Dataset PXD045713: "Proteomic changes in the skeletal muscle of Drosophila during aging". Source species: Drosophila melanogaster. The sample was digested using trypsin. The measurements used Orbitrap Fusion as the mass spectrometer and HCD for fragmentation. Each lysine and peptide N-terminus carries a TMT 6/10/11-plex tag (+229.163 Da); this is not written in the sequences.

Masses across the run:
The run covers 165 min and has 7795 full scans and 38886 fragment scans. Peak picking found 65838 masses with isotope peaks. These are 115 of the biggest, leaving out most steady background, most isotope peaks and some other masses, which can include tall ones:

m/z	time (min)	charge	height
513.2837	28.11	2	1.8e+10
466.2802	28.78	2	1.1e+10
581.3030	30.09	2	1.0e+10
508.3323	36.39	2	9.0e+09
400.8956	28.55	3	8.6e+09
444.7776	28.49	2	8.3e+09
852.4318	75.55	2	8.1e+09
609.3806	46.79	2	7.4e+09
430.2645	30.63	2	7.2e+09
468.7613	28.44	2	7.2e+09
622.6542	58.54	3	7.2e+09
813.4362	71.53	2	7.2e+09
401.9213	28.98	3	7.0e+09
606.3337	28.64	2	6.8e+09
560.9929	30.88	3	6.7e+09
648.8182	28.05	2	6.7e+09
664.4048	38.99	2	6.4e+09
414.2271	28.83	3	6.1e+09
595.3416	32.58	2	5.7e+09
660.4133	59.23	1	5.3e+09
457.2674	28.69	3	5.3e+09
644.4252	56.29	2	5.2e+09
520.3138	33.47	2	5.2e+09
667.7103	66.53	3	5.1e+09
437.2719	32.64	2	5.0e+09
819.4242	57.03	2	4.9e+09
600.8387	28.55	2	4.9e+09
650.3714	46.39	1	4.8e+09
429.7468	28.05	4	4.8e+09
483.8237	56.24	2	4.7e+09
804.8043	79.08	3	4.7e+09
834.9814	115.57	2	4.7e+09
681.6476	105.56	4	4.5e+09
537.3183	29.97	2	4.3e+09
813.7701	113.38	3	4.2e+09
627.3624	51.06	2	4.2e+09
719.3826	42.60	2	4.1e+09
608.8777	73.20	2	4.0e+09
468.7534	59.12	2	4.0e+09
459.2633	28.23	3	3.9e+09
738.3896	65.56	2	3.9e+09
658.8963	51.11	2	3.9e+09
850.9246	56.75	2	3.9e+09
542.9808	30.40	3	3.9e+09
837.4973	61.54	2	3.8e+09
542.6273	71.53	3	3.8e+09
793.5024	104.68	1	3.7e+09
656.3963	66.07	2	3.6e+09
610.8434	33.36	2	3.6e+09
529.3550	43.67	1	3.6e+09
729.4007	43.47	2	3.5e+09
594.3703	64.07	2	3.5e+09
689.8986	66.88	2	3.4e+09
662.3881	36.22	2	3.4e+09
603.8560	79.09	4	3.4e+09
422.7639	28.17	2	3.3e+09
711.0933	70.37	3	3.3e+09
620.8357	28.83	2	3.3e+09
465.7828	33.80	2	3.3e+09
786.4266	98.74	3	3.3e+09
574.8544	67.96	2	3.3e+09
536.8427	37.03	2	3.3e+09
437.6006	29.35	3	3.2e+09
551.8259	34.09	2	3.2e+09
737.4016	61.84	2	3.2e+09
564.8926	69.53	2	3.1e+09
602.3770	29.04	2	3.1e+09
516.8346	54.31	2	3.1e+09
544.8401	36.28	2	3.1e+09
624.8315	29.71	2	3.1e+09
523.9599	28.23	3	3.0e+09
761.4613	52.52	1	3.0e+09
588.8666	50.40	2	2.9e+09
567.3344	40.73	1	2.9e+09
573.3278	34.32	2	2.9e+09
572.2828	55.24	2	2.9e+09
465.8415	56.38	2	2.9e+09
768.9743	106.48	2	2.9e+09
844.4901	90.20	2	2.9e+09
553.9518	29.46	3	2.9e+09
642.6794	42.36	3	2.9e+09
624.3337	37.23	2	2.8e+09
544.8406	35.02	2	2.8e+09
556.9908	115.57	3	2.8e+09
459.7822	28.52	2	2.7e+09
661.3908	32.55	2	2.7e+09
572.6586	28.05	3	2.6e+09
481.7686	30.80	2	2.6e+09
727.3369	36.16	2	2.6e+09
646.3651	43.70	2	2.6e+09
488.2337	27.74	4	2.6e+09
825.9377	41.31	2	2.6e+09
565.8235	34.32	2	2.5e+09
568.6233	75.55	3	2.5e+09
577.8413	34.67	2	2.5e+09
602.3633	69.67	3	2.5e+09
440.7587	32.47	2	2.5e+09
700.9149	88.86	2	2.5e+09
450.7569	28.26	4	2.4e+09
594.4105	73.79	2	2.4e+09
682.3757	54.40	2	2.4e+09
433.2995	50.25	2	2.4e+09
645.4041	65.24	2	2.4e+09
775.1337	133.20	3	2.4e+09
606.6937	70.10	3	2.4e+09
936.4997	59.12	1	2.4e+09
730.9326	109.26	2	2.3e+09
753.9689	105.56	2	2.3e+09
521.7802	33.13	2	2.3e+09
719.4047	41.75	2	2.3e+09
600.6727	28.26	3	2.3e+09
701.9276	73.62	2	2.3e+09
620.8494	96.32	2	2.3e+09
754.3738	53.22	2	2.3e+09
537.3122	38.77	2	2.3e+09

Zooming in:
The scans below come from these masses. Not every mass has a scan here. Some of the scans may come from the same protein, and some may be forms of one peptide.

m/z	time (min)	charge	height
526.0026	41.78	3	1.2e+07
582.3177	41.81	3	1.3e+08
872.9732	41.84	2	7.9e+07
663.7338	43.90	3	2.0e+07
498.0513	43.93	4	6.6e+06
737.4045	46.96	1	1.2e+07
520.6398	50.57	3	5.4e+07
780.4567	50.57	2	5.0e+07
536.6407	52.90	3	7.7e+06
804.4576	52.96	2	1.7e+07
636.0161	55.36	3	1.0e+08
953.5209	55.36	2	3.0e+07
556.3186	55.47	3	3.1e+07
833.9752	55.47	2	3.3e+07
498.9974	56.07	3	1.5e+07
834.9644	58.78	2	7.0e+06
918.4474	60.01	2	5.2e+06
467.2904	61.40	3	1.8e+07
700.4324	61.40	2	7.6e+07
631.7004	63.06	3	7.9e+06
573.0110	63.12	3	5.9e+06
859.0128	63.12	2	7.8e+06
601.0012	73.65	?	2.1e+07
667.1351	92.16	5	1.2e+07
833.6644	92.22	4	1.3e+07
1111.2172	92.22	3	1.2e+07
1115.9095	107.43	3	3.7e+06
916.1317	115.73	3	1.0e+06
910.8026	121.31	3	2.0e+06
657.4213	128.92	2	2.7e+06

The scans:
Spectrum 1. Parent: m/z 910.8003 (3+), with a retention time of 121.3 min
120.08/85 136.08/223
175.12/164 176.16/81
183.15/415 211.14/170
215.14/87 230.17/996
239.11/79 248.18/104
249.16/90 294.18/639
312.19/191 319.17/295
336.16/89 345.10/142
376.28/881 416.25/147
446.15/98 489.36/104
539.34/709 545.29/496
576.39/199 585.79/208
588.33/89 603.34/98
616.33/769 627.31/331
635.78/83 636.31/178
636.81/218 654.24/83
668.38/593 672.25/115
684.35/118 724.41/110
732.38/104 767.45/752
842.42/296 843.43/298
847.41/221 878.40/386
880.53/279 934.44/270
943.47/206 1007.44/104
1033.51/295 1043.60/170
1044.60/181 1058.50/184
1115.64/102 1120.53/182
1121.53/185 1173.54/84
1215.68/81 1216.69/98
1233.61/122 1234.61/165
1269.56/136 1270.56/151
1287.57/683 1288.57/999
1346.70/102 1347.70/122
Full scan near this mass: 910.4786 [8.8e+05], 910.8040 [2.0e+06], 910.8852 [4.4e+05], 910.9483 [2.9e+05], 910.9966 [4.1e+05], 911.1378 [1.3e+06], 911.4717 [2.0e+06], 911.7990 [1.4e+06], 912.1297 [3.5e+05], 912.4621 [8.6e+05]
Peptide: MLEEDSVHTLLIIEPFAEDSGR (prob. 0.99)
Protein: Titin (sls, Q9I7U4)
Assignments:
120.08: immonium F
175.12: y(1)
230.17: whole tag
319.17: y(3)
585.79: b(8) 2+
603.34: b(3)
627.31: b(9)-H2O 2+
636.31: b(9) 2+
636.81: b(9) 2+ iso1
732.38: b(4)
847.41: b(5)
878.40: y(8)
934.44: b(6)
1007.44: y(9)
1033.51: b(7)
1120.53: y(10)
1121.53: y(10) iso1
1233.61: y(11)
1234.61: y(11) iso1
1346.70: y(12)
1347.70: y(12) iso1

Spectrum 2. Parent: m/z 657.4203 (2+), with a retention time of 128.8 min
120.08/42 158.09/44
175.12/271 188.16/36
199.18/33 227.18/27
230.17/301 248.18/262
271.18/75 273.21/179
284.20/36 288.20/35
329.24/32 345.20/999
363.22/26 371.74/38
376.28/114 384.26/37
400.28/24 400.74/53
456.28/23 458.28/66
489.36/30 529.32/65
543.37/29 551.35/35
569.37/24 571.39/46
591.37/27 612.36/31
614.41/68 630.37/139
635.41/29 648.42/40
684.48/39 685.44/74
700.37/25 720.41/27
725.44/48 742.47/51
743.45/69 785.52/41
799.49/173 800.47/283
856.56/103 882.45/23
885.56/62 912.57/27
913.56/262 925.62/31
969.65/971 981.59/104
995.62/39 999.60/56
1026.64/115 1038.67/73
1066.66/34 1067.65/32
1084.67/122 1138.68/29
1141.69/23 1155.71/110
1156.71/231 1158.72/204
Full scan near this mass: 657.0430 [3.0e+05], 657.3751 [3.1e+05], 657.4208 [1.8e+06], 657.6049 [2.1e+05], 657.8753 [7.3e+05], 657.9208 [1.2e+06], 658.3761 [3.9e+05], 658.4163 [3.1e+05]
Peptide: DLATIGLLLR (prob. 0.99)
Protein: Titin (sls, Q9I7U4)
Assignments:
158.09: y(1)-NH3
175.12: y(1)
199.18: int. LL-CO
227.18: int. LL
230.17: whole tag
271.18: y(2)-NH3
284.20: int. IGL
288.20: y(2)
345.20: b(1)
384.26: y(3)-NH3
458.28: b(2)
529.32: b(3)
571.39: y(5)
612.36: b(4)-H2O
630.37: b(4)
648.42: parent-H2O 2+
684.48: y(6)
725.44: b(5)-H2O
743.45: b(5)
785.52: y(7)
800.47: b(6)
856.56: y(8)
885.56: a(7)
913.56: b(7)
969.65: y(9)
1026.64: b(8)

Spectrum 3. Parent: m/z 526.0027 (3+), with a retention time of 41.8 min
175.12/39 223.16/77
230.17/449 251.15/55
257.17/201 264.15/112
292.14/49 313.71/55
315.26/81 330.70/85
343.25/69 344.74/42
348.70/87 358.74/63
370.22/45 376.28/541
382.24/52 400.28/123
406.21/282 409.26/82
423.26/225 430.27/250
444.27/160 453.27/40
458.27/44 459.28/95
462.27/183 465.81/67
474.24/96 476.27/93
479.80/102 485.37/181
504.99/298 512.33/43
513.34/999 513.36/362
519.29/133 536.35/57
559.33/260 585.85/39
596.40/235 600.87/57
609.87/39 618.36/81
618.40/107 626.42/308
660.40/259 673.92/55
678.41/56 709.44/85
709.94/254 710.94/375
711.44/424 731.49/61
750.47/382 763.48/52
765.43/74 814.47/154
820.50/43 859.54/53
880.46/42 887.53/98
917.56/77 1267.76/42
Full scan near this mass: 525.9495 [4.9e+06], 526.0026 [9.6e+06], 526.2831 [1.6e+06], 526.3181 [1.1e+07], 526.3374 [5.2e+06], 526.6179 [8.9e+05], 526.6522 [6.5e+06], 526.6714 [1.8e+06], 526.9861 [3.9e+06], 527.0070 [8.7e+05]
Peptide: KEEIIEK (prob. 0.85)
Protein: Titin (sls, Q9I7U4)
Assignments:
230.17: whole tag
358.74: b(2) 2+
376.28: y(1)
423.26: b(3) 2+
479.80: b(4) 2+
536.35: b(5) 2+
600.87: b(6) 2+
618.40: y(3)
731.49: y(4)
Likely also present: IGIM(ox)PGHIHK [z=3] - b(2) 400.28, y(2) 513.34, b(3) 513.36, y(3) 626.42, b(4) 660.40, y(4) 763.48, b(6) 814.47, y(5) 820.50, y(6) 917.56

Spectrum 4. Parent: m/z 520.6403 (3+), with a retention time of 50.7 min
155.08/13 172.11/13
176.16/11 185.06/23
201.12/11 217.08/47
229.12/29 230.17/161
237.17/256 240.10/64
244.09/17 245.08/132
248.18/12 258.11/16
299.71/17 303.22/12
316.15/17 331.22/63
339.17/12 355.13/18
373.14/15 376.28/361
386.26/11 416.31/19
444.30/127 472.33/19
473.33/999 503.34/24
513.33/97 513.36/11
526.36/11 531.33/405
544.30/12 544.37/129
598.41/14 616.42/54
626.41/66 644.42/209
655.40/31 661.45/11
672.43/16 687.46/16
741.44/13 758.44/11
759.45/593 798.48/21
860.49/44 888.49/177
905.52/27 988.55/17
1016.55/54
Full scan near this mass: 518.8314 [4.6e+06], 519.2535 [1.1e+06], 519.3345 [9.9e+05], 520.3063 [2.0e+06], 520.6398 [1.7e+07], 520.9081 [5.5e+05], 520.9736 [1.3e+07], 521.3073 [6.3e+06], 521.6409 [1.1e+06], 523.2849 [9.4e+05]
Peptide: TLSIDEQAPK (prob. 0.99)
Protein: Titin (sls, Q9I7U4)
Assignments:
201.12: int. LS
217.08: int. DE-CO
229.12: int. ID
230.17: whole tag
237.17: y(2) 2+
240.10: int. EQ-H2O
245.08: int. DE
258.11: int. EQ
303.22: a(1)
316.15: int. SID
331.22: b(1)
355.13: int. DEQ-H2O
373.14: int. DEQ
376.28: y(1)
416.31: a(2)
444.30: b(2)
473.33: y(2)
503.34: a(3)
513.33: b(3)-H2O
526.36: y(3)-H2O
531.33: b(3)
544.37: y(3)
616.42: a(4)
626.41: b(4)-H2O
644.42: b(4)
655.40: y(4)-NH3
672.43: y(4)
741.44: b(5)-H2O
759.45: b(5)
860.49: a(6)
888.49: b(6)
988.55: a(7)
1016.55: b(7)

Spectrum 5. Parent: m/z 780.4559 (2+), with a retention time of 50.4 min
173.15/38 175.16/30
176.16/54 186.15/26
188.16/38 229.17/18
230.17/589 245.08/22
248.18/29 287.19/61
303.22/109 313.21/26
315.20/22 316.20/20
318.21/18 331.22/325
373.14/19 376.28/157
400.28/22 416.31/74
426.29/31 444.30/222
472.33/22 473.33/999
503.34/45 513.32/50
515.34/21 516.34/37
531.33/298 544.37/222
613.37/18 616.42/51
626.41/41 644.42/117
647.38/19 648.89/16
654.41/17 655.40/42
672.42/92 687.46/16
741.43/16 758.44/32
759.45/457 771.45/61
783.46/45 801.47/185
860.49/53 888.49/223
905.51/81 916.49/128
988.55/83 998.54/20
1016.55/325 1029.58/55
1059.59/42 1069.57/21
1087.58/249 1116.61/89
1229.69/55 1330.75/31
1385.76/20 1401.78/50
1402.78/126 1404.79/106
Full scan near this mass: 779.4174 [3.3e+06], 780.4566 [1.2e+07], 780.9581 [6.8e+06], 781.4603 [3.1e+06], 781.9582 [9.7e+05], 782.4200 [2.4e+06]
The same neutral mass as scan 4, at another charge and at about the same time. Recurring here: scan 4's b(4), b(5), b(6), b(7), y(1), y(2), y(3) and y(4).
Peptide: TLSIDEQAPK (prob. 0.99)
Protein: Titin (sls, Q9I7U4)
Assignments:
230.17: whole tag
245.08: int. DE
303.22: a(1)
331.22: b(1)
373.14: int. DEQ
376.28: y(1)
416.31: a(2)
426.29: b(2)-H2O
444.30: b(2)
473.33: y(2)
503.34: a(3)
513.32: b(3)-H2O
531.33: b(3)
544.37: y(3)
616.42: a(4)
626.41: b(4)-H2O
644.42: b(4)
654.41: y(4)-H2O
655.40: y(4)-NH3
672.42: y(4)
741.43: b(5)-H2O
759.45: b(5)
771.45: parent-H2O 2+
783.46: y(5)-H2O
801.47: y(5)
860.49: a(6)
888.49: b(6)
916.49: y(6)
988.55: a(7)
998.54: b(7)-H2O
1016.55: b(7)
1029.58: y(7)
1059.59: a(8)
1069.57: b(8)-H2O
1087.58: b(8)
1116.61: y(8)
1229.69: y(9)

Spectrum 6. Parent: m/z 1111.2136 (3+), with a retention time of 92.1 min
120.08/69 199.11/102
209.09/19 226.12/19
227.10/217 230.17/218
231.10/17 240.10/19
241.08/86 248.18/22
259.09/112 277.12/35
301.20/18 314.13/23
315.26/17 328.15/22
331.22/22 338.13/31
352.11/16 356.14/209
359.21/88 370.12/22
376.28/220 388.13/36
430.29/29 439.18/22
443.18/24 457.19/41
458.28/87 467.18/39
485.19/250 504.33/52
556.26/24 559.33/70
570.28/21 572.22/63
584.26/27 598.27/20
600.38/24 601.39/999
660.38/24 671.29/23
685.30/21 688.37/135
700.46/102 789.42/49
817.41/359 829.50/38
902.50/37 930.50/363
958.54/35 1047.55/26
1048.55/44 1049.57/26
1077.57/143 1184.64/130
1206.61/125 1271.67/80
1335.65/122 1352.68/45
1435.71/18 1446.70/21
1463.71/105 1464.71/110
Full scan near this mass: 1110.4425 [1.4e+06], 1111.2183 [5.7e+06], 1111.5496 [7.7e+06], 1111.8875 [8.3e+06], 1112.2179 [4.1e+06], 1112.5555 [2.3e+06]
Peptide: EVTEELFEEQPEEEISPEEEVPQK (prob. 0.99)
Protein: Titin (sls, Q9I7U4)
Assignments:
120.08: immonium F
199.11: int. PE-CO
209.09: int. PE-H2O
226.12: int. QP
227.10: int. PE
230.17: whole tag
231.10: int. TE
241.08: int. EE-H2O
259.09: int. EE
277.12: int. FE
301.20: y(3) 2+
314.13: int. SPE
331.22: a(1)
338.13: int. PEE-H2O
356.14: int. PEE
359.21: b(1)
370.12: int. EEE-H2O
376.28: y(1)
388.13: int. EEE
430.29: a(2)
443.18: int. SPEE
458.28: b(2)
485.19: int. PEEE
504.33: y(2)
559.33: b(3)
584.26: int. PEEEV
598.27: int. PEEEI
601.39: y(3)
660.38: a(4)
685.30: int. PEEEIS
688.37: b(4)
700.46: y(4)
789.42: a(5)
817.41: b(5)
829.50: y(5)
902.50: a(6)
930.50: b(6)
958.54: y(6)
1049.57: a(7)
1077.57: b(7)
1184.64: y(8)
1206.61: b(8)
1271.67: y(9)
1335.65: b(9)
1435.71: a(10)
1463.71: b(10)
1464.71: b(10) iso1

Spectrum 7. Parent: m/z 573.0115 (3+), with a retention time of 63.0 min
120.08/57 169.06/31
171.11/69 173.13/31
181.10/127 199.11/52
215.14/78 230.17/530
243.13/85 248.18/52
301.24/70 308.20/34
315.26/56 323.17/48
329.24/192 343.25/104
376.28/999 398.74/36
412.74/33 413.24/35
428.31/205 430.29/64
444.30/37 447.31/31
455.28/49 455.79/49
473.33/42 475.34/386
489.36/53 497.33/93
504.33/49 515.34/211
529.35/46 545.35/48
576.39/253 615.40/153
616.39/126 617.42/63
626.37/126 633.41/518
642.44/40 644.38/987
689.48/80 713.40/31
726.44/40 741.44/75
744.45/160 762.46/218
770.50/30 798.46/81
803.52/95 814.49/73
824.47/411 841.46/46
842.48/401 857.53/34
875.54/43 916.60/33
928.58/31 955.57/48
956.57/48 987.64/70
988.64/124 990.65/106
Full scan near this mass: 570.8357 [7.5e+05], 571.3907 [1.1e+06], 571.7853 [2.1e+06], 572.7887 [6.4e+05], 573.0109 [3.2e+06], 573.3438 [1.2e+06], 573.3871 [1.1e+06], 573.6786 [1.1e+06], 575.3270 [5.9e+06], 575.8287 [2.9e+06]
Peptide: VVSEPTLEGTVK (prob. 0.99)
Protein: Titin (sls, Q9I7U4)
Assignments:
171.11: int. PT-CO
181.10: int. PT-H2O
199.11: int. PT
215.14: int. TL
230.17: whole tag
243.13: int. LE
301.24: a(1)
308.20: y(4)-H2O 2+
329.24: b(1)
376.28: y(1)
428.31: b(2)
475.34: y(2)
497.33: b(3)-H2O
515.34: b(3)
576.39: y(3)
615.40: y(4)-H2O
616.39: y(4)-NH3
626.37: b(4)-H2O
633.41: y(4)
644.38: b(4)
741.44: b(5)
744.45: y(5)-H2O
762.46: y(5)
814.49: a(6)
824.47: b(6)-H2O
842.48: b(6)
857.53: y(6)-H2O
875.54: y(6)
955.57: b(7)
956.57: b(7) iso1

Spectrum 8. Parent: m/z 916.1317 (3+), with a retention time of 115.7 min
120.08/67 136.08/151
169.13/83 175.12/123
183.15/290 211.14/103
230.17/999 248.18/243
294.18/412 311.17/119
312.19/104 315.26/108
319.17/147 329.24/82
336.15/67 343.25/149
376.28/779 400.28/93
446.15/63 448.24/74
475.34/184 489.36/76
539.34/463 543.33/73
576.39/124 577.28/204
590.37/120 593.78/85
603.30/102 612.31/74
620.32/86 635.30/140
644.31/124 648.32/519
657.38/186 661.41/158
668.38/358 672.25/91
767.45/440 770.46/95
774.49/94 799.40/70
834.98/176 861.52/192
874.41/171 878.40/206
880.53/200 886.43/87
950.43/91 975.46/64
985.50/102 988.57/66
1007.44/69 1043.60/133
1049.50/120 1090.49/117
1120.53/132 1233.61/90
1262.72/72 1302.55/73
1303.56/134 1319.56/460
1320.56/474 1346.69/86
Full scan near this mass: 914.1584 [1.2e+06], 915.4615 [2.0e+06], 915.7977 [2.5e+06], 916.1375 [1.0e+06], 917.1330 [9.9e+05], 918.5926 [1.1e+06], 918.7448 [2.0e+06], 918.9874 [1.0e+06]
Compared with scan 1, this peptide measures about 15.99 Da heavier. Recurring here: that scan's y(1), y(3), y(8), y(9), y(10), y(11) and y(12). Moved by the same mass, divided by the ion's charge: scan 1's b(6) to 950.43, b(7) to 1049.50, b(8) 2+ to 593.78, b(9) 2+ to 644.31.
Peptide: M(ox)LEEDSVHTLLIIEPFAEDSGR (prob. 0.90)
Protein: Titin (sls, Q9I7U4)
Assignments:
120.08: immonium F
175.12: y(1)
230.17: whole tag
319.17: y(3)
593.78: b(8) 2+
635.30: b(9)-H2O 2+
644.31: b(9) 2+
799.40: b(5)-CH4SO
878.40: y(8)
886.43: b(6)-CH4SO
950.43: b(6)
985.50: b(7)-CH4SO
1007.44: y(9)
1049.50: b(7)
1120.53: y(10)
1233.61: y(11)
1346.69: y(12)

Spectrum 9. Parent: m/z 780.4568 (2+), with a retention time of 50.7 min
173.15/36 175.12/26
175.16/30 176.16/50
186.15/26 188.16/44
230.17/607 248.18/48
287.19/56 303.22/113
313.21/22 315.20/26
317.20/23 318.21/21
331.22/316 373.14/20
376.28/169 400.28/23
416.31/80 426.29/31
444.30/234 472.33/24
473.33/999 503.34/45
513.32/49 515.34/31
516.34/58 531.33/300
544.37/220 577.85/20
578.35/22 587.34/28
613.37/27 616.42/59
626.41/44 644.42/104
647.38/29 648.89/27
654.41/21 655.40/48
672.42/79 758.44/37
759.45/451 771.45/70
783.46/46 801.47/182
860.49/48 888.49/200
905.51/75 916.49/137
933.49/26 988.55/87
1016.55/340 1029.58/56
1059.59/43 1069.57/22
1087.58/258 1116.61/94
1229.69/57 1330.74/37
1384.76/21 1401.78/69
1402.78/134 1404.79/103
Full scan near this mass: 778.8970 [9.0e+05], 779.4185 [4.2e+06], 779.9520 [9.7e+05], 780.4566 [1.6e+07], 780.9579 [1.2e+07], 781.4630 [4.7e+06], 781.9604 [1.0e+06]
The same neutral mass as scan 4, at another charge and at about the same time. Recurring here: scan 4's b(4), b(5), b(6), b(7), y(1), y(2), y(3) and y(4).
Peptide: TLSIDEQAPK (prob. 0.99)
Protein: Titin (sls, Q9I7U4)
Assignments:
230.17: whole tag
303.22: a(1)
331.22: b(1)
373.14: int. DEQ
376.28: y(1)
416.31: a(2)
426.29: b(2)-H2O
444.30: b(2)
473.33: y(2)
503.34: a(3)
513.32: b(3)-H2O
531.33: b(3)
544.37: y(3)
616.42: a(4)
626.41: b(4)-H2O
644.42: b(4)
654.41: y(4)-H2O
655.40: y(4)-NH3
672.42: y(4)
759.45: b(5)
771.45: parent-H2O 2+
783.46: y(5)-H2O
801.47: y(5)
860.49: a(6)
888.49: b(6)
916.49: y(6)
988.55: a(7)
1016.55: b(7)
1029.58: y(7)
1059.59: a(8)
1069.57: b(8)-H2O
1087.58: b(8)
1116.61: y(8)
1229.69: y(9)

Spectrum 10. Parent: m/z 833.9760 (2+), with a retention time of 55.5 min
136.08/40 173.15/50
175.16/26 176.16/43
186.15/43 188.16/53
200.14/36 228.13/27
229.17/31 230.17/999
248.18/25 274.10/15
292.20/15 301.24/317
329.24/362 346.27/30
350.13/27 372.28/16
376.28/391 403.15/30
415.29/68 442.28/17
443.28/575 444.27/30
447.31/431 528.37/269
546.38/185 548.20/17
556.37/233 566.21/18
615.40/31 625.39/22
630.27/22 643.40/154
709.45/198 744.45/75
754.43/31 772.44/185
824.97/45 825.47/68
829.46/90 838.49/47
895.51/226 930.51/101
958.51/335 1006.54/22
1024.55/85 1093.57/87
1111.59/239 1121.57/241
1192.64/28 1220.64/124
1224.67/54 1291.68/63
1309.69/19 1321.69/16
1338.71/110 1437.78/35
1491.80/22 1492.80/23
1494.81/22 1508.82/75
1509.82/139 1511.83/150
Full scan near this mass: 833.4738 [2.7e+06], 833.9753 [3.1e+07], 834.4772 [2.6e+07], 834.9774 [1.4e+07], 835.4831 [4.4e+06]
Peptide: VNISEGEYVAK (prob. 0.99)
Protein: Titin (sls, Q9I7U4)
Assignments:
136.08: immonium Y
200.14: int. NI-CO
228.13: int. NI
230.17: whole tag
274.10: int. SEG
301.24: a(1)
329.24: b(1)
350.13: int. GEY
376.28: y(1)
403.15: int. SEGE
415.29: a(2)
443.28: b(2)
447.31: y(2)
528.37: a(3)
546.38: y(3)
556.37: b(3)
615.40: a(4)
625.39: b(4)-H2O
643.40: b(4)
709.45: y(4)
744.45: a(5)
754.43: b(5)-H2O
772.44: b(5)
824.97: parent-H2O 2+
825.47: parent-NH3 2+
829.46: b(6)
838.49: y(5)
895.51: y(6)
930.51: a(7)
958.51: b(7)
1006.54: y(7)-H2O
1024.55: y(7)
1093.57: y(8)-H2O
1111.59: y(8)
1121.57: b(8)
1192.64: a(9)
1220.64: b(9)
1224.67: y(9)
1291.68: b(10)
1321.69: y(10)-NH3
1338.71: y(10)

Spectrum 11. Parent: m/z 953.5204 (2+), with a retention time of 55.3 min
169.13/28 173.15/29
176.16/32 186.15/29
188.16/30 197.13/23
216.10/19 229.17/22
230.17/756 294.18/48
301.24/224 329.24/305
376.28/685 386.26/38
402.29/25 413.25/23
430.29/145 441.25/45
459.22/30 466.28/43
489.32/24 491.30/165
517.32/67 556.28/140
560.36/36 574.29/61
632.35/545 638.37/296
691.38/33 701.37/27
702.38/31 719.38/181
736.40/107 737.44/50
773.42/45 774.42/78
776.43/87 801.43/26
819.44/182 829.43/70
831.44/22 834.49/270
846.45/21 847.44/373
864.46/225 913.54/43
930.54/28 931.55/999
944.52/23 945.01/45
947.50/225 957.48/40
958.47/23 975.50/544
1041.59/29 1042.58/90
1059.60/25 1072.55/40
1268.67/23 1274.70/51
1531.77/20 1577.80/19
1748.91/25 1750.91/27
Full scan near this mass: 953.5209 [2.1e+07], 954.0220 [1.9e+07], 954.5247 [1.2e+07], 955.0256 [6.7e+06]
Peptide: VTSDSQQPPVFDK (prob. 0.99)
Protein: Titin (sls, Q9I7U4)
Assignments:
169.13: int. PV-CO
197.13: int. PV
216.10: int. SQ
230.17: whole tag
294.18: int. PPV
301.24: a(1)
329.24: b(1)
376.28: y(1)
402.29: a(2)
430.29: b(2)
441.25: int. PPVF
459.22: int. PVFD
466.28: y(6) 2+
489.32: a(3)
491.30: y(2)
517.32: b(3)
556.28: int. PPVFD
632.35: b(4)
638.37: y(3)
691.38: a(5)
701.37: b(5)-H2O
719.38: b(5)
737.44: y(4)
819.44: a(6)
829.43: b(6)-H2O
834.49: y(5)
847.44: b(6)
913.54: y(6)-H2O
931.55: y(6)
944.52: parent-H2O 2+
945.01: parent-NH3 2+
947.50: a(7)
957.48: b(7)-H2O
958.47: b(7)-NH3
975.50: b(7)
1041.59: y(7)-H2O
1042.58: y(7)-NH3
1059.60: y(7)
1072.55: b(8)
1268.67: b(10)
1274.70: y(9)
1577.80: y(12)

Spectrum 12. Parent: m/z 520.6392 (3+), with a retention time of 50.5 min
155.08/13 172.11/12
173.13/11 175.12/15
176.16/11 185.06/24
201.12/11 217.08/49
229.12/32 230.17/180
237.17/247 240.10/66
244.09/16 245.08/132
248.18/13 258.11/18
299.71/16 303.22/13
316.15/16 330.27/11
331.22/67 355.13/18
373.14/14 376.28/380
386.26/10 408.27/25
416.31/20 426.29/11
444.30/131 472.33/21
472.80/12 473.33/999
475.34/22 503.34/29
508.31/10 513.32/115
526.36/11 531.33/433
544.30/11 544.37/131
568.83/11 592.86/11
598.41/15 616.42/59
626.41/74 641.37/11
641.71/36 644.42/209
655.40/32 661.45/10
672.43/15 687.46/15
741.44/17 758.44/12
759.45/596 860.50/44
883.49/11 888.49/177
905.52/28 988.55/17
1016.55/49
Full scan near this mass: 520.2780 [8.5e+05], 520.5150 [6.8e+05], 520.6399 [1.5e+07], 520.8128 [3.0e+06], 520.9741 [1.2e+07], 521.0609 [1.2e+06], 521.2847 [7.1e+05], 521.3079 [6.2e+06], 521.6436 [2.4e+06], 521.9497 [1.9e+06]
The same neutral mass as scan 5, in a different charge state and at about the same time. Shared peaks include that scan's b(4), b(5), b(6), b(7), y(1), y(2), y(3) and y(4).
Peptide: TLSIDEQAPK (prob. 0.99)
Protein: Titin (sls, Q9I7U4)
Assignments:
173.13: int. LS-CO
201.12: int. LS
217.08: int. DE-CO
229.12: int. ID
230.17: whole tag
237.17: y(2) 2+
240.10: int. EQ-H2O
245.08: int. DE
258.11: int. EQ
303.22: a(1)
316.15: int. SID
331.22: b(1)
355.13: int. DEQ-H2O
373.14: int. DEQ
376.28: y(1)
416.31: a(2)
426.29: b(2)-H2O
444.30: b(2)
473.33: y(2)
503.34: a(3)
513.32: b(3)-H2O
526.36: y(3)-H2O
531.33: b(3)
544.37: y(3)
616.42: a(4)
626.41: b(4)-H2O
644.42: b(4)
655.40: y(4)-NH3
672.43: y(4)
741.44: b(5)-H2O
759.45: b(5)
860.50: a(6)
888.49: b(6)
988.55: a(7)
1016.55: b(7)

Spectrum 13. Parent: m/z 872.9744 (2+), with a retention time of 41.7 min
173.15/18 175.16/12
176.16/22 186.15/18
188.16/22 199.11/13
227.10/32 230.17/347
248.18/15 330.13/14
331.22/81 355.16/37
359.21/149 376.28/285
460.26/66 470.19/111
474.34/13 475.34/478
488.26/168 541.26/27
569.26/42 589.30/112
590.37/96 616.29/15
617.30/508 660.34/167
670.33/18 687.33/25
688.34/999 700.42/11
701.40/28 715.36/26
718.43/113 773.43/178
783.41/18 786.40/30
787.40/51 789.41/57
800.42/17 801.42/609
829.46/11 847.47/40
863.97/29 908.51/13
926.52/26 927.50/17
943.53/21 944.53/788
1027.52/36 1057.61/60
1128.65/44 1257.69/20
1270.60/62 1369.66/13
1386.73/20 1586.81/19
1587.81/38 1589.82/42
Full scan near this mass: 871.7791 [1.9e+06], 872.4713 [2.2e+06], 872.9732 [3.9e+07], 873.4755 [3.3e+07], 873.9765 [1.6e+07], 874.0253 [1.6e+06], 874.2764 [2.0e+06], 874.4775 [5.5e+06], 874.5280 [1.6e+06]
Peptide: EEEAIPEQDVK (prob. 0.99)
Protein: Titin (sls, Q9I7U4)
Assignments:
199.11: int. PE-CO
227.10: int. PE
230.17: whole tag
330.13: int. EEA
331.22: a(1)
355.16: int. PEQ
359.21: b(1)
376.28: y(1)
460.26: a(2)
470.19: int. PEQD
475.34: y(2)
488.26: b(2)
569.26: int. PEQDV
589.30: a(3)
590.37: y(3)
617.30: b(3)
660.34: a(4)
670.33: b(4)-H2O
688.34: b(4)
700.42: y(4)-H2O
701.40: y(4)-NH3
718.43: y(4)
773.43: a(5)
783.41: b(5)-H2O
801.42: b(5)
829.46: y(5)-H2O
847.47: y(5)
863.97: parent-H2O 2+
926.52: y(6)-H2O
927.50: y(6)-NH3
944.53: y(6)
1027.52: b(7)
1057.61: y(7)
1128.65: y(8)
1257.69: y(9)
1270.60: b(9)
1369.66: b(10)
1386.73: y(10)

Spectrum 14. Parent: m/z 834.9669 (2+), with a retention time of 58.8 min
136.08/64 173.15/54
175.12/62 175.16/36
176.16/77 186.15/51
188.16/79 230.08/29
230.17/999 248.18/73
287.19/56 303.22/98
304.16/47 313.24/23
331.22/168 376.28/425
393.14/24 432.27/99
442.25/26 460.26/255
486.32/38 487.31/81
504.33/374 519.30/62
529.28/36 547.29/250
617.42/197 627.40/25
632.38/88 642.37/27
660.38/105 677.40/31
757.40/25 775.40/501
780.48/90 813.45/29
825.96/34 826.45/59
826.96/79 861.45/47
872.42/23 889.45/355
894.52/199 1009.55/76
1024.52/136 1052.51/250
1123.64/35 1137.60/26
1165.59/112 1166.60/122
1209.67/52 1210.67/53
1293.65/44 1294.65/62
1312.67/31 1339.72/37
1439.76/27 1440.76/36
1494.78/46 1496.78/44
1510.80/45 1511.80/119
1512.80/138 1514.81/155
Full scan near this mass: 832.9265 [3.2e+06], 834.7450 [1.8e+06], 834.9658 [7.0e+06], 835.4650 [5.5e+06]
Peptide: TESLDNYIQK (prob. 0.99)
Protein: Titin (sls, Q9I7U4)
Assignments:
136.08: immonium Y
230.08: int. DN
230.17: whole tag
303.22: a(1)
331.22: b(1)
376.28: y(1)
393.14: int. DNY
432.27: a(2)
442.25: b(2)-H2O
460.26: b(2)
486.32: y(2)-H2O
487.31: y(2)-NH3
504.33: y(2)
519.30: a(3)
529.28: b(3)-H2O
547.29: b(3)
617.42: y(3)
632.38: a(4)
642.37: b(4)-H2O
660.38: b(4)
757.40: b(5)-H2O
775.40: b(5)
780.48: y(4)
825.96: parent-H2O 2+
826.45: parent-NH3 2+
826.96: parent-NH3 2+ iso1
861.45: a(6)
872.42: b(6)-NH3
889.45: b(6)
894.52: y(5)
1009.55: y(6)
1024.52: a(7)
1052.51: b(7)
1137.60: a(8)
1165.59: b(8)
1166.60: b(8) iso1
1209.67: y(8)
1210.67: y(8) iso1
1293.65: b(9)
1294.65: b(9) iso1

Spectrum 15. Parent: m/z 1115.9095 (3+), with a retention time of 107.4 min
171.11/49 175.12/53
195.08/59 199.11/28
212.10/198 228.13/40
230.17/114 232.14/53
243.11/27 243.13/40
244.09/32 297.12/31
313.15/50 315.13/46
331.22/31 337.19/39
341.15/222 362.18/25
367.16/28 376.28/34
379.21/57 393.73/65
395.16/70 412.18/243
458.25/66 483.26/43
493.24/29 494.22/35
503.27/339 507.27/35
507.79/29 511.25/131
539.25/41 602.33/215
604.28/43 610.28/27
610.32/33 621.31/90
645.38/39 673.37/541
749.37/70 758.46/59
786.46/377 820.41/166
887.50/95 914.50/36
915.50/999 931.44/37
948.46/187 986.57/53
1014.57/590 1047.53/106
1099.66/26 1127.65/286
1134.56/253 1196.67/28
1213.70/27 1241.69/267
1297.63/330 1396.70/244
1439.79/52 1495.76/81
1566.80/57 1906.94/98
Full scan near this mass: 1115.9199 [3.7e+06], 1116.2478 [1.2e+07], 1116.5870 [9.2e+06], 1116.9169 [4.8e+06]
Peptide: TGDVALEVINPTPNEAVVYSVQAQNQFGR (prob. 0.99)
Protein: Titin (sls, Q9I7U4)
Assignments:
171.11: int. VA
175.12: y(1)
199.11: int. PT
212.10: int. NP
228.13: int. IN
230.17: whole tag
232.14: y(2)
243.11: int. QN
243.13: int. LE
244.09: int. NE
297.12: int. NEA-H2O
313.15: int. NPT
315.13: int. NEA
331.22: b(1)
341.15: int. PNE
362.18: y(3)-NH3
379.21: y(3)
412.18: int. PNEA
503.27: b(3)
507.27: y(4)
511.25: int. PNEAV
539.25: int. PTPNE
602.33: b(4)
604.28: y(5)-NH3
610.28: int. PTPNEA
610.32: int. PNEAVV
621.31: y(5)
645.38: a(5)
673.37: b(5)
749.37: y(6)
758.46: a(6)
786.46: b(6)
820.41: y(7)
887.50: a(7)
915.50: b(7)
931.44: y(8)-NH3
948.46: y(8)
986.57: a(8)
1014.57: b(8)
1047.53: y(9)
1099.66: a(9)
1127.65: b(9)
1134.56: y(10)
1213.70: a(10)
1241.69: b(10)
1297.63: y(11)
1396.70: y(12)
1439.79: b(12)
1495.76: y(13)
1566.80: y(14)
1906.94: y(17)

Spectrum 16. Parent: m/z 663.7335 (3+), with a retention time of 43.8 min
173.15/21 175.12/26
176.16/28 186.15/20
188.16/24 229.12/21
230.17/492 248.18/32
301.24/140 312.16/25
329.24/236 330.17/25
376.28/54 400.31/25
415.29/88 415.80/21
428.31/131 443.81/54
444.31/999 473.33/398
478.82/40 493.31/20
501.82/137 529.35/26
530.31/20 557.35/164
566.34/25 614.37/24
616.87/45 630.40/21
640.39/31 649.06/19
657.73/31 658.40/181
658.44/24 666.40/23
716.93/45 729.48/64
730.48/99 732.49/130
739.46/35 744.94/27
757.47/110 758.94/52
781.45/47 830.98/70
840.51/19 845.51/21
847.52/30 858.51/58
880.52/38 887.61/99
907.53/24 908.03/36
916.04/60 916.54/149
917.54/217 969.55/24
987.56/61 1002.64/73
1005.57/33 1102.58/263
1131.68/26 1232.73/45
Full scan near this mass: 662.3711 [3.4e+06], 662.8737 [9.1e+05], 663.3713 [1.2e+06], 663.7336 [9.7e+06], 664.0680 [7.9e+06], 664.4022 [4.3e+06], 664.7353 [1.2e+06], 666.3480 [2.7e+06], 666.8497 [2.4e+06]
Peptide: VVETVTEDGKPK (prob. 0.99)
Protein: Titin (sls, Q9I7U4)
Assignments:
229.12: int. VE
230.17: whole tag
301.24: a(1)
312.16: int. VET-H2O
329.24: b(1)
330.17: int. VET
376.28: y(1)
400.31: a(2)
415.29: int. GK
415.80: y(3) 2+
428.31: b(2)
444.31: y(4) 2+
473.33: y(2)
493.31: y(5)-NH3 2+
501.82: y(5) 2+
529.35: a(3)
530.31: int. DGK
557.35: b(3)
566.34: y(6) 2+
616.87: y(7) 2+
630.40: a(4)
640.39: b(4)-H2O
657.73: parent-H2O 3+
658.40: b(4)
666.40: y(8) 2+
716.93: y(9) 2+
739.46: b(5)-H2O
757.47: b(5)
758.94: b(10) 2+
781.45: y(10) 2+
830.98: y(11) 2+
840.51: b(6)-H2O
858.51: b(6)
887.61: y(4)
969.55: b(7)-H2O
987.56: b(7)
1002.64: y(5)
1102.58: b(8)
1131.68: y(6)
1232.73: y(7)

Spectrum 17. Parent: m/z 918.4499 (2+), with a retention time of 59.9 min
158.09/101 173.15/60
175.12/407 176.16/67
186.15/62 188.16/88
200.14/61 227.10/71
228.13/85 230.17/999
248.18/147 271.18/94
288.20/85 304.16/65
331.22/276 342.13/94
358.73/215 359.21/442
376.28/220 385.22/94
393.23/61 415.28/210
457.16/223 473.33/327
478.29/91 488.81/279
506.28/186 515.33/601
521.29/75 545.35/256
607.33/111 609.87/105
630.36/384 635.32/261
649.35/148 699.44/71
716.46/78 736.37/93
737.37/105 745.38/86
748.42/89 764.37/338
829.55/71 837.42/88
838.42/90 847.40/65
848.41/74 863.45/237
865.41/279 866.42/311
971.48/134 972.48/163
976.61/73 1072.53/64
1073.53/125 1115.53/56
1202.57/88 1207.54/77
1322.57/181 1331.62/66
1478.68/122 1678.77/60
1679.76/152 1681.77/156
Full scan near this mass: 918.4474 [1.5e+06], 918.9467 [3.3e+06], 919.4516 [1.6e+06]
Peptide: EFEETPEDDLNLR (prob. 0.99)
Protein: Titin (sls, Q9I7U4)
Assignments:
158.09: y(1)-NH3
175.12: y(1)
230.17: whole tag
271.18: y(2)-NH3
288.20: y(2)
331.22: a(1)
342.13: int. PED
359.21: b(1)
385.22: y(3)-NH3
457.16: int. PEDD
478.29: a(2)
506.28: b(2)
515.33: y(4)
607.33: a(3)
630.36: y(5)
635.32: b(3)
736.37: a(4)
745.38: y(6)
764.37: b(4)
837.42: a(5)
838.42: a(5) iso1
847.40: b(5)-H2O
865.41: b(5)
866.42: b(5) iso1
971.48: y(8)
972.48: y(8) iso1
1072.53: y(9)

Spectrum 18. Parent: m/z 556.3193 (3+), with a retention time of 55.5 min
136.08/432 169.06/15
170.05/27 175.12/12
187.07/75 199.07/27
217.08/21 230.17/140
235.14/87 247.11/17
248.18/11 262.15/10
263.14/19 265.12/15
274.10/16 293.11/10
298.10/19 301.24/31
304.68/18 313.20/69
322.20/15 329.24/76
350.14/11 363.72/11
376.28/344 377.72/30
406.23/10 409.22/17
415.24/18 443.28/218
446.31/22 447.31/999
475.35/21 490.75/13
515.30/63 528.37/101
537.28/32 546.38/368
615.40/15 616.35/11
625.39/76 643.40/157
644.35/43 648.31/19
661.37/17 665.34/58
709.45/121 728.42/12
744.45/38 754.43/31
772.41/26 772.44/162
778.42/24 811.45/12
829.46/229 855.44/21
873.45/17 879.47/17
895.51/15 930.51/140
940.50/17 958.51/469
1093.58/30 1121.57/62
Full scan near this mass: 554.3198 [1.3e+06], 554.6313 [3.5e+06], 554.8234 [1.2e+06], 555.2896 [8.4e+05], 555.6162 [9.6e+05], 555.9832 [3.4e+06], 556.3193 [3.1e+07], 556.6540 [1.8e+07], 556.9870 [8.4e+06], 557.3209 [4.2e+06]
Same neutral mass as scan 10, at another charge and at about the same time. The peaks in common include that scan's b(6), b(7), b(8), y(1), y(2), y(3), y(4) and y(6).
Peptide: VNISEGEYVAK (prob. 0.99)
Protein: Titin (sls, Q9I7U4)
Assignments:
136.08: immonium Y
169.06: int. EG-H2O
187.07: int. EG
199.07: int. SE-H2O
217.08: int. SE
230.17: whole tag
235.14: int. YV-CO
263.14: int. YV
265.12: int. EY-CO
274.10: int. SEG
293.11: int. EY
301.24: a(1)
329.24: b(1)
350.14: int. GEY
376.28: y(1)
443.28: b(2)
447.31: y(2)
528.37: a(3)
546.38: y(3)
615.40: a(4)
625.39: b(4)-H2O
643.40: b(4)
709.45: y(4)
744.45: a(5)
754.43: b(5)-H2O
772.44: b(5)
811.45: b(6)-H2O
829.46: b(6)
895.51: y(6)
930.51: a(7)
940.50: b(7)-H2O
958.51: b(7)
1093.58: y(8)-H2O
1121.57: b(8)

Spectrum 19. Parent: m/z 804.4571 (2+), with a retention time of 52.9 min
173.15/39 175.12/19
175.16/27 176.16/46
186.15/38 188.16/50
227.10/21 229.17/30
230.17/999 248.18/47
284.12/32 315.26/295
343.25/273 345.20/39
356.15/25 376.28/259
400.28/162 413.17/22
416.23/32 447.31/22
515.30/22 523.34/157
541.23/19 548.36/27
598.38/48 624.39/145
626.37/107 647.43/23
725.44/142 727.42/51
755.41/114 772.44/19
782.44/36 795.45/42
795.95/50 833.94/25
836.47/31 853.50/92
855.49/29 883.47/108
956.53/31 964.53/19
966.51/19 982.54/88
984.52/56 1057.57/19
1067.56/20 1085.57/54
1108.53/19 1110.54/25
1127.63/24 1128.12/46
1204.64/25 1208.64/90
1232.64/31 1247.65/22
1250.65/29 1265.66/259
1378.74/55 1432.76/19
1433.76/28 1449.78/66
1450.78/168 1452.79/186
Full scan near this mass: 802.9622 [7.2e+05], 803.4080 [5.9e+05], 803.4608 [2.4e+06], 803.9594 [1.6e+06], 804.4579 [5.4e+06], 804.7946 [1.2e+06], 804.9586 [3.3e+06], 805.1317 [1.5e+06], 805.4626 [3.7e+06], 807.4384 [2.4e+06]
Peptide: IGPEEQTTFK (prob. 0.99)
Protein: Titin (sls, Q9I7U4)
Assignments:
227.10: int. PE
230.17: whole tag
284.12: int. GPE
315.26: a(1)
343.25: b(1)
356.15: int. PEE
376.28: y(1)
400.28: b(2)
413.17: int. GPEE
523.34: y(2)
598.38: a(4)
624.39: y(3)
626.37: b(4)
725.44: y(4)
727.42: a(5)
755.41: b(5)
795.45: parent-H2O 2+
795.95: parent-NH3 2+
836.47: y(5)-NH3
853.50: y(5)
883.47: b(6)
956.53: a(7)
964.53: y(6)-H2O
966.51: b(7)-H2O
982.54: y(6)
984.52: b(7)
1057.57: a(8)
1067.56: b(8)-H2O
1085.57: b(8)
1204.64: a(9)
1208.64: y(8)
1232.64: b(9)
1247.65: y(9)-H2O
1265.66: y(9)

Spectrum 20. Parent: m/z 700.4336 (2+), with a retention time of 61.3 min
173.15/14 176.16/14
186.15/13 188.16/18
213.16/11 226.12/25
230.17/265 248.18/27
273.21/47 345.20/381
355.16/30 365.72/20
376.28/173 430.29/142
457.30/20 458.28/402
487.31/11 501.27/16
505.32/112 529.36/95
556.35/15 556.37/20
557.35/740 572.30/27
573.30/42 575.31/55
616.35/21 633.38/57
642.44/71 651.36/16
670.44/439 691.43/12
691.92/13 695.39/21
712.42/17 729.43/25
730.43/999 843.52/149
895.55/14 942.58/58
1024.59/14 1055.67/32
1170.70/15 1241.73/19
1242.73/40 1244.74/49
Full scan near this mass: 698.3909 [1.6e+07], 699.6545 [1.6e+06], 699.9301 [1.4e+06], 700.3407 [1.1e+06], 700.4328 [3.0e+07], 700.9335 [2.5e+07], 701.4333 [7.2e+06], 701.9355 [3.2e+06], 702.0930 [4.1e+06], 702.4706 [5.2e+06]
Peptide: DIVIPQEK (prob. 0.99)
Protein: Titin (sls, Q9I7U4)
Assignments:
213.16: int. IV
226.12: int. PQ
230.17: whole tag
345.20: b(1)
355.16: int. PQE
365.72: y(4) 2+
376.28: y(1)
430.29: a(2)
458.28: b(2)
487.31: y(2)-H2O
505.32: y(2)
529.36: a(3)
557.35: b(3)
616.35: y(3)-NH3
633.38: y(3)
642.44: a(4)
670.44: b(4)
691.43: parent-H2O 2+
691.92: parent-NH3 2+
712.42: y(4)-H2O
730.43: y(4)
843.52: y(5)
895.55: b(6)
942.58: y(6)
1024.59: b(7)
1055.67: y(7)

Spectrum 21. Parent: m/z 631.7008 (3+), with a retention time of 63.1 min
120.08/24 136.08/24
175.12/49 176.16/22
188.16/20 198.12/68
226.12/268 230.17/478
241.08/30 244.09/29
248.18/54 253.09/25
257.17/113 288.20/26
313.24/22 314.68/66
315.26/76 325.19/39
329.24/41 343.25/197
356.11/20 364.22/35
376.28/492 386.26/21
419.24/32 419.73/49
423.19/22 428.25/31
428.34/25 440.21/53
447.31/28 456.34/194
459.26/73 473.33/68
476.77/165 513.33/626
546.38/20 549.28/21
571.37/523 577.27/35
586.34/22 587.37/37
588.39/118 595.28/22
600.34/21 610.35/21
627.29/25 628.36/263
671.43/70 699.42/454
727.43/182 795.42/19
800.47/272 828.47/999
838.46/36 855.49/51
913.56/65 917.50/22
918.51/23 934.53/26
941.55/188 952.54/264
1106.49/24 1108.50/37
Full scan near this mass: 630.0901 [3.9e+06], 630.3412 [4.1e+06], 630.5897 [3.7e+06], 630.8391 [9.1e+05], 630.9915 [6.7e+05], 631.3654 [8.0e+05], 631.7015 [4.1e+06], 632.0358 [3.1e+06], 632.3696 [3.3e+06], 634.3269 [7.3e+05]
Peptide: LIDQEIPQVDHK (prob. 0.99)
Protein: Titin (sls, Q9I7U4)
Assignments:
198.12: int. PQ-CO
226.12: int. PQ
230.17: whole tag
244.09: int. DQ
253.09: int. DH
257.17: y(2) 2+
314.68: y(3) 2+
315.26: a(1)
325.19: int. PQV
343.25: b(1)
364.22: y(4) 2+
376.28: y(1)
419.24: y(5)-H2O 2+
419.73: y(5)-NH3 2+
428.25: y(5) 2+
428.34: a(2)
440.21: int. PQVD
456.34: b(2)
476.77: y(6) 2+
513.33: y(2)
571.37: b(3)
577.27: int. PQVDH
610.35: y(3)-H2O
628.36: y(3)
671.43: a(4)
699.42: b(4)
727.43: y(4)
800.47: a(5)
828.47: b(5)
838.46: y(5)-NH3
855.49: y(5)
913.56: a(6)
934.53: y(6)-H2O
941.55: b(6)
952.54: y(6)

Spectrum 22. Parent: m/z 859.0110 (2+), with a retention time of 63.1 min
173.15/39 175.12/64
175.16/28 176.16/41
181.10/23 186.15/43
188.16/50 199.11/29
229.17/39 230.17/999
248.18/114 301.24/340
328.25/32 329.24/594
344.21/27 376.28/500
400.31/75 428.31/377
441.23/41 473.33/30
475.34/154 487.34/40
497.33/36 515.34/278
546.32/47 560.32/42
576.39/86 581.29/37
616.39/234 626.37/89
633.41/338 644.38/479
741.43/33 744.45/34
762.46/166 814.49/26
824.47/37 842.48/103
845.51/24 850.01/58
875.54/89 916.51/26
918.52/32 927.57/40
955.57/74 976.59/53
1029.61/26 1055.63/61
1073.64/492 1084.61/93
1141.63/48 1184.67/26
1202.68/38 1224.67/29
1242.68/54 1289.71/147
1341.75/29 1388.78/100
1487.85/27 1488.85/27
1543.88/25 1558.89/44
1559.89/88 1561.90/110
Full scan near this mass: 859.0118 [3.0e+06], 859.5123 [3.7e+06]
Same neutral mass as scan 7, at another charge and at about the same time. The peaks in common include that scan's b(6), b(7), y(1), y(2), y(3), y(4), y(5) and y(6).
Peptide: VVSEPTLEGTVK (prob. 0.99)
Protein: Titin (sls, Q9I7U4)
Assignments:
181.10: int. PT-H2O
199.11: int. PT
230.17: whole tag
301.24: a(1)
329.24: b(1)
376.28: y(1)
400.31: a(2)
428.31: b(2)
441.23: int. EPTL
475.34: y(2)
487.34: a(3)
497.33: b(3)-H2O
515.34: b(3)
576.39: y(3)
616.39: y(4)-NH3
626.37: b(4)-H2O
633.41: y(4)
644.38: b(4)
741.43: b(5)
744.45: y(5)-H2O
762.46: y(5)
814.49: a(6)
824.47: b(6)-H2O
842.48: b(6)
850.01: parent-H2O 2+
875.54: y(6)
927.57: a(7)
955.57: b(7)
976.59: y(7)
1055.63: y(8)-H2O
1073.64: y(8)
1084.61: b(8)
1141.63: b(9)
1184.67: y(9)-H2O
1202.68: y(9)
1224.67: b(10)-H2O
1242.68: b(10)
1289.71: y(10)
1341.75: b(11)
1388.78: y(11)

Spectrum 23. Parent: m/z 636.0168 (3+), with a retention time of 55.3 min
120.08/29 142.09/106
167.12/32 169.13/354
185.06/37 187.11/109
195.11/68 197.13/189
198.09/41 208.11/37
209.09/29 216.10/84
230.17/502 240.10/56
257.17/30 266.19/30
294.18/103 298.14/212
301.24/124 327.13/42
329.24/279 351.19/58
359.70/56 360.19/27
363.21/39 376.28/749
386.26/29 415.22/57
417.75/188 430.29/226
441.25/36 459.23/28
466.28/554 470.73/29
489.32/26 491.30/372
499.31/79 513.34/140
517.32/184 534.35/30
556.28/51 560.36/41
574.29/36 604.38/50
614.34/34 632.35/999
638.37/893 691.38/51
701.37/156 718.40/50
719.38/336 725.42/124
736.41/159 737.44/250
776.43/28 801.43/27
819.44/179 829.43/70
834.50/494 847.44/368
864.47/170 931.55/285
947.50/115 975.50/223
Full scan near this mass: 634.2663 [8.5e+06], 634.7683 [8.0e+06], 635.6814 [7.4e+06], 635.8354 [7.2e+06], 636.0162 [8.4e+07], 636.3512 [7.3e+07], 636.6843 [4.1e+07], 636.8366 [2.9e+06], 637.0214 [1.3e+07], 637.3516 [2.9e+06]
The same neutral mass as scan 11, in a different charge state and at about the same time. The peaks in common include that scan's b(7), y(1), y(2), y(3), y(4), y(5), y(6) and y(6) 2+.
Peptide: VTSDSQQPPVFDK (prob. 0.99)
Protein: Titin (sls, Q9I7U4)
Assignments:
120.08: immonium F
167.12: int. PP-CO
169.13: int. PV-CO
195.11: int. PP
197.13: int. PV
198.09: int. SQ-H2O
216.10: int. SQ
230.17: whole tag
294.18: int. PPV
301.24: a(1)
329.24: b(1)
376.28: y(1)
417.75: y(5) 2+
430.29: b(2)
441.25: int. PPVF
459.23: int. PVFD
466.28: y(6) 2+
489.32: a(3)
491.30: y(2)
499.31: b(3)-H2O
517.32: b(3)
556.28: int. PPVFD
614.34: b(4)-H2O
632.35: b(4)
638.37: y(3)
691.38: a(5)
701.37: b(5)-H2O
719.38: b(5)
737.44: y(4)
819.44: a(6)
829.43: b(6)-H2O
834.50: y(5)
847.44: b(6)
931.55: y(6)
947.50: a(7)
975.50: b(7)

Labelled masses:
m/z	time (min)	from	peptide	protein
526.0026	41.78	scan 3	KEEIIEK	sls
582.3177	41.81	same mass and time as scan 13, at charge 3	EEEAIPEQDVK	sls
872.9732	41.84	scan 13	EEEAIPEQDVK	sls
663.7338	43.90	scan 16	VVETVTEDGKPK	sls
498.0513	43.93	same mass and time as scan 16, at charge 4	VVETVTEDGKPK	sls
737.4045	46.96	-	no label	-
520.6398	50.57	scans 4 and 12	TLSIDEQAPK	sls
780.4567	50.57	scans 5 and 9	TLSIDEQAPK	sls
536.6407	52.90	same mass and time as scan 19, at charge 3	IGPEEQTTFK	sls
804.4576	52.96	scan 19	IGPEEQTTFK	sls
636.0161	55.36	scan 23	VTSDSQQPPVFDK	sls
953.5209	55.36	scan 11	VTSDSQQPPVFDK	sls
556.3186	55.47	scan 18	VNISEGEYVAK	sls
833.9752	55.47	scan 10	VNISEGEYVAK	sls
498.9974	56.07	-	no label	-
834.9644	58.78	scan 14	TESLDNYIQK	sls
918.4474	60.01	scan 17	EFEETPEDDLNLR	sls
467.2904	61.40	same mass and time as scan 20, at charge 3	DIVIPQEK	sls
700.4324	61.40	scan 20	DIVIPQEK	sls
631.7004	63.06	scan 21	LIDQEIPQVDHK	sls
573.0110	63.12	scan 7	VVSEPTLEGTVK	sls
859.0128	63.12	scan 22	VVSEPTLEGTVK	sls
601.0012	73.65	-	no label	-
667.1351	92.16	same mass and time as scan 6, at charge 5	EVTEELFEEQPEEEISPEEEVPQK	sls
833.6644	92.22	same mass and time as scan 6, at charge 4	EVTEELFEEQPEEEISPEEEVPQK	sls
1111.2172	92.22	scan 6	EVTEELFEEQPEEEISPEEEVPQK	sls
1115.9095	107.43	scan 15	TGDVALEVINPTPNEAVVYSVQAQNQFGR	sls
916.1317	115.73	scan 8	M(ox)LEEDSVHTLLIIEPFAEDSGR	sls
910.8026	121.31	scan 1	MLEEDSVHTLLIIEPFAEDSGR	sls
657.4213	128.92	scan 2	DLATIGLLLR	sls

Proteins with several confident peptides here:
- Scans 1, 2, 3, 4, 5, 6, 7, 8, 9, 10, 11, 12, 13, 14, 15, 16, 17, 18, 19, 20, 21, 22 and 23: 16 peptides of Titin (sls, Q9I7U4). These scans cover residues 4545-4566, 5678-5701, 6100-6106, 6691-6719, 7058-7067, 7463-7472, 8146-8156, 8930-8942, 9377-9388, 12174-12186, 12860-12881, 13175-13182, 13595-13606, 14505-14514 and 15111-15121 of its 18141 residues.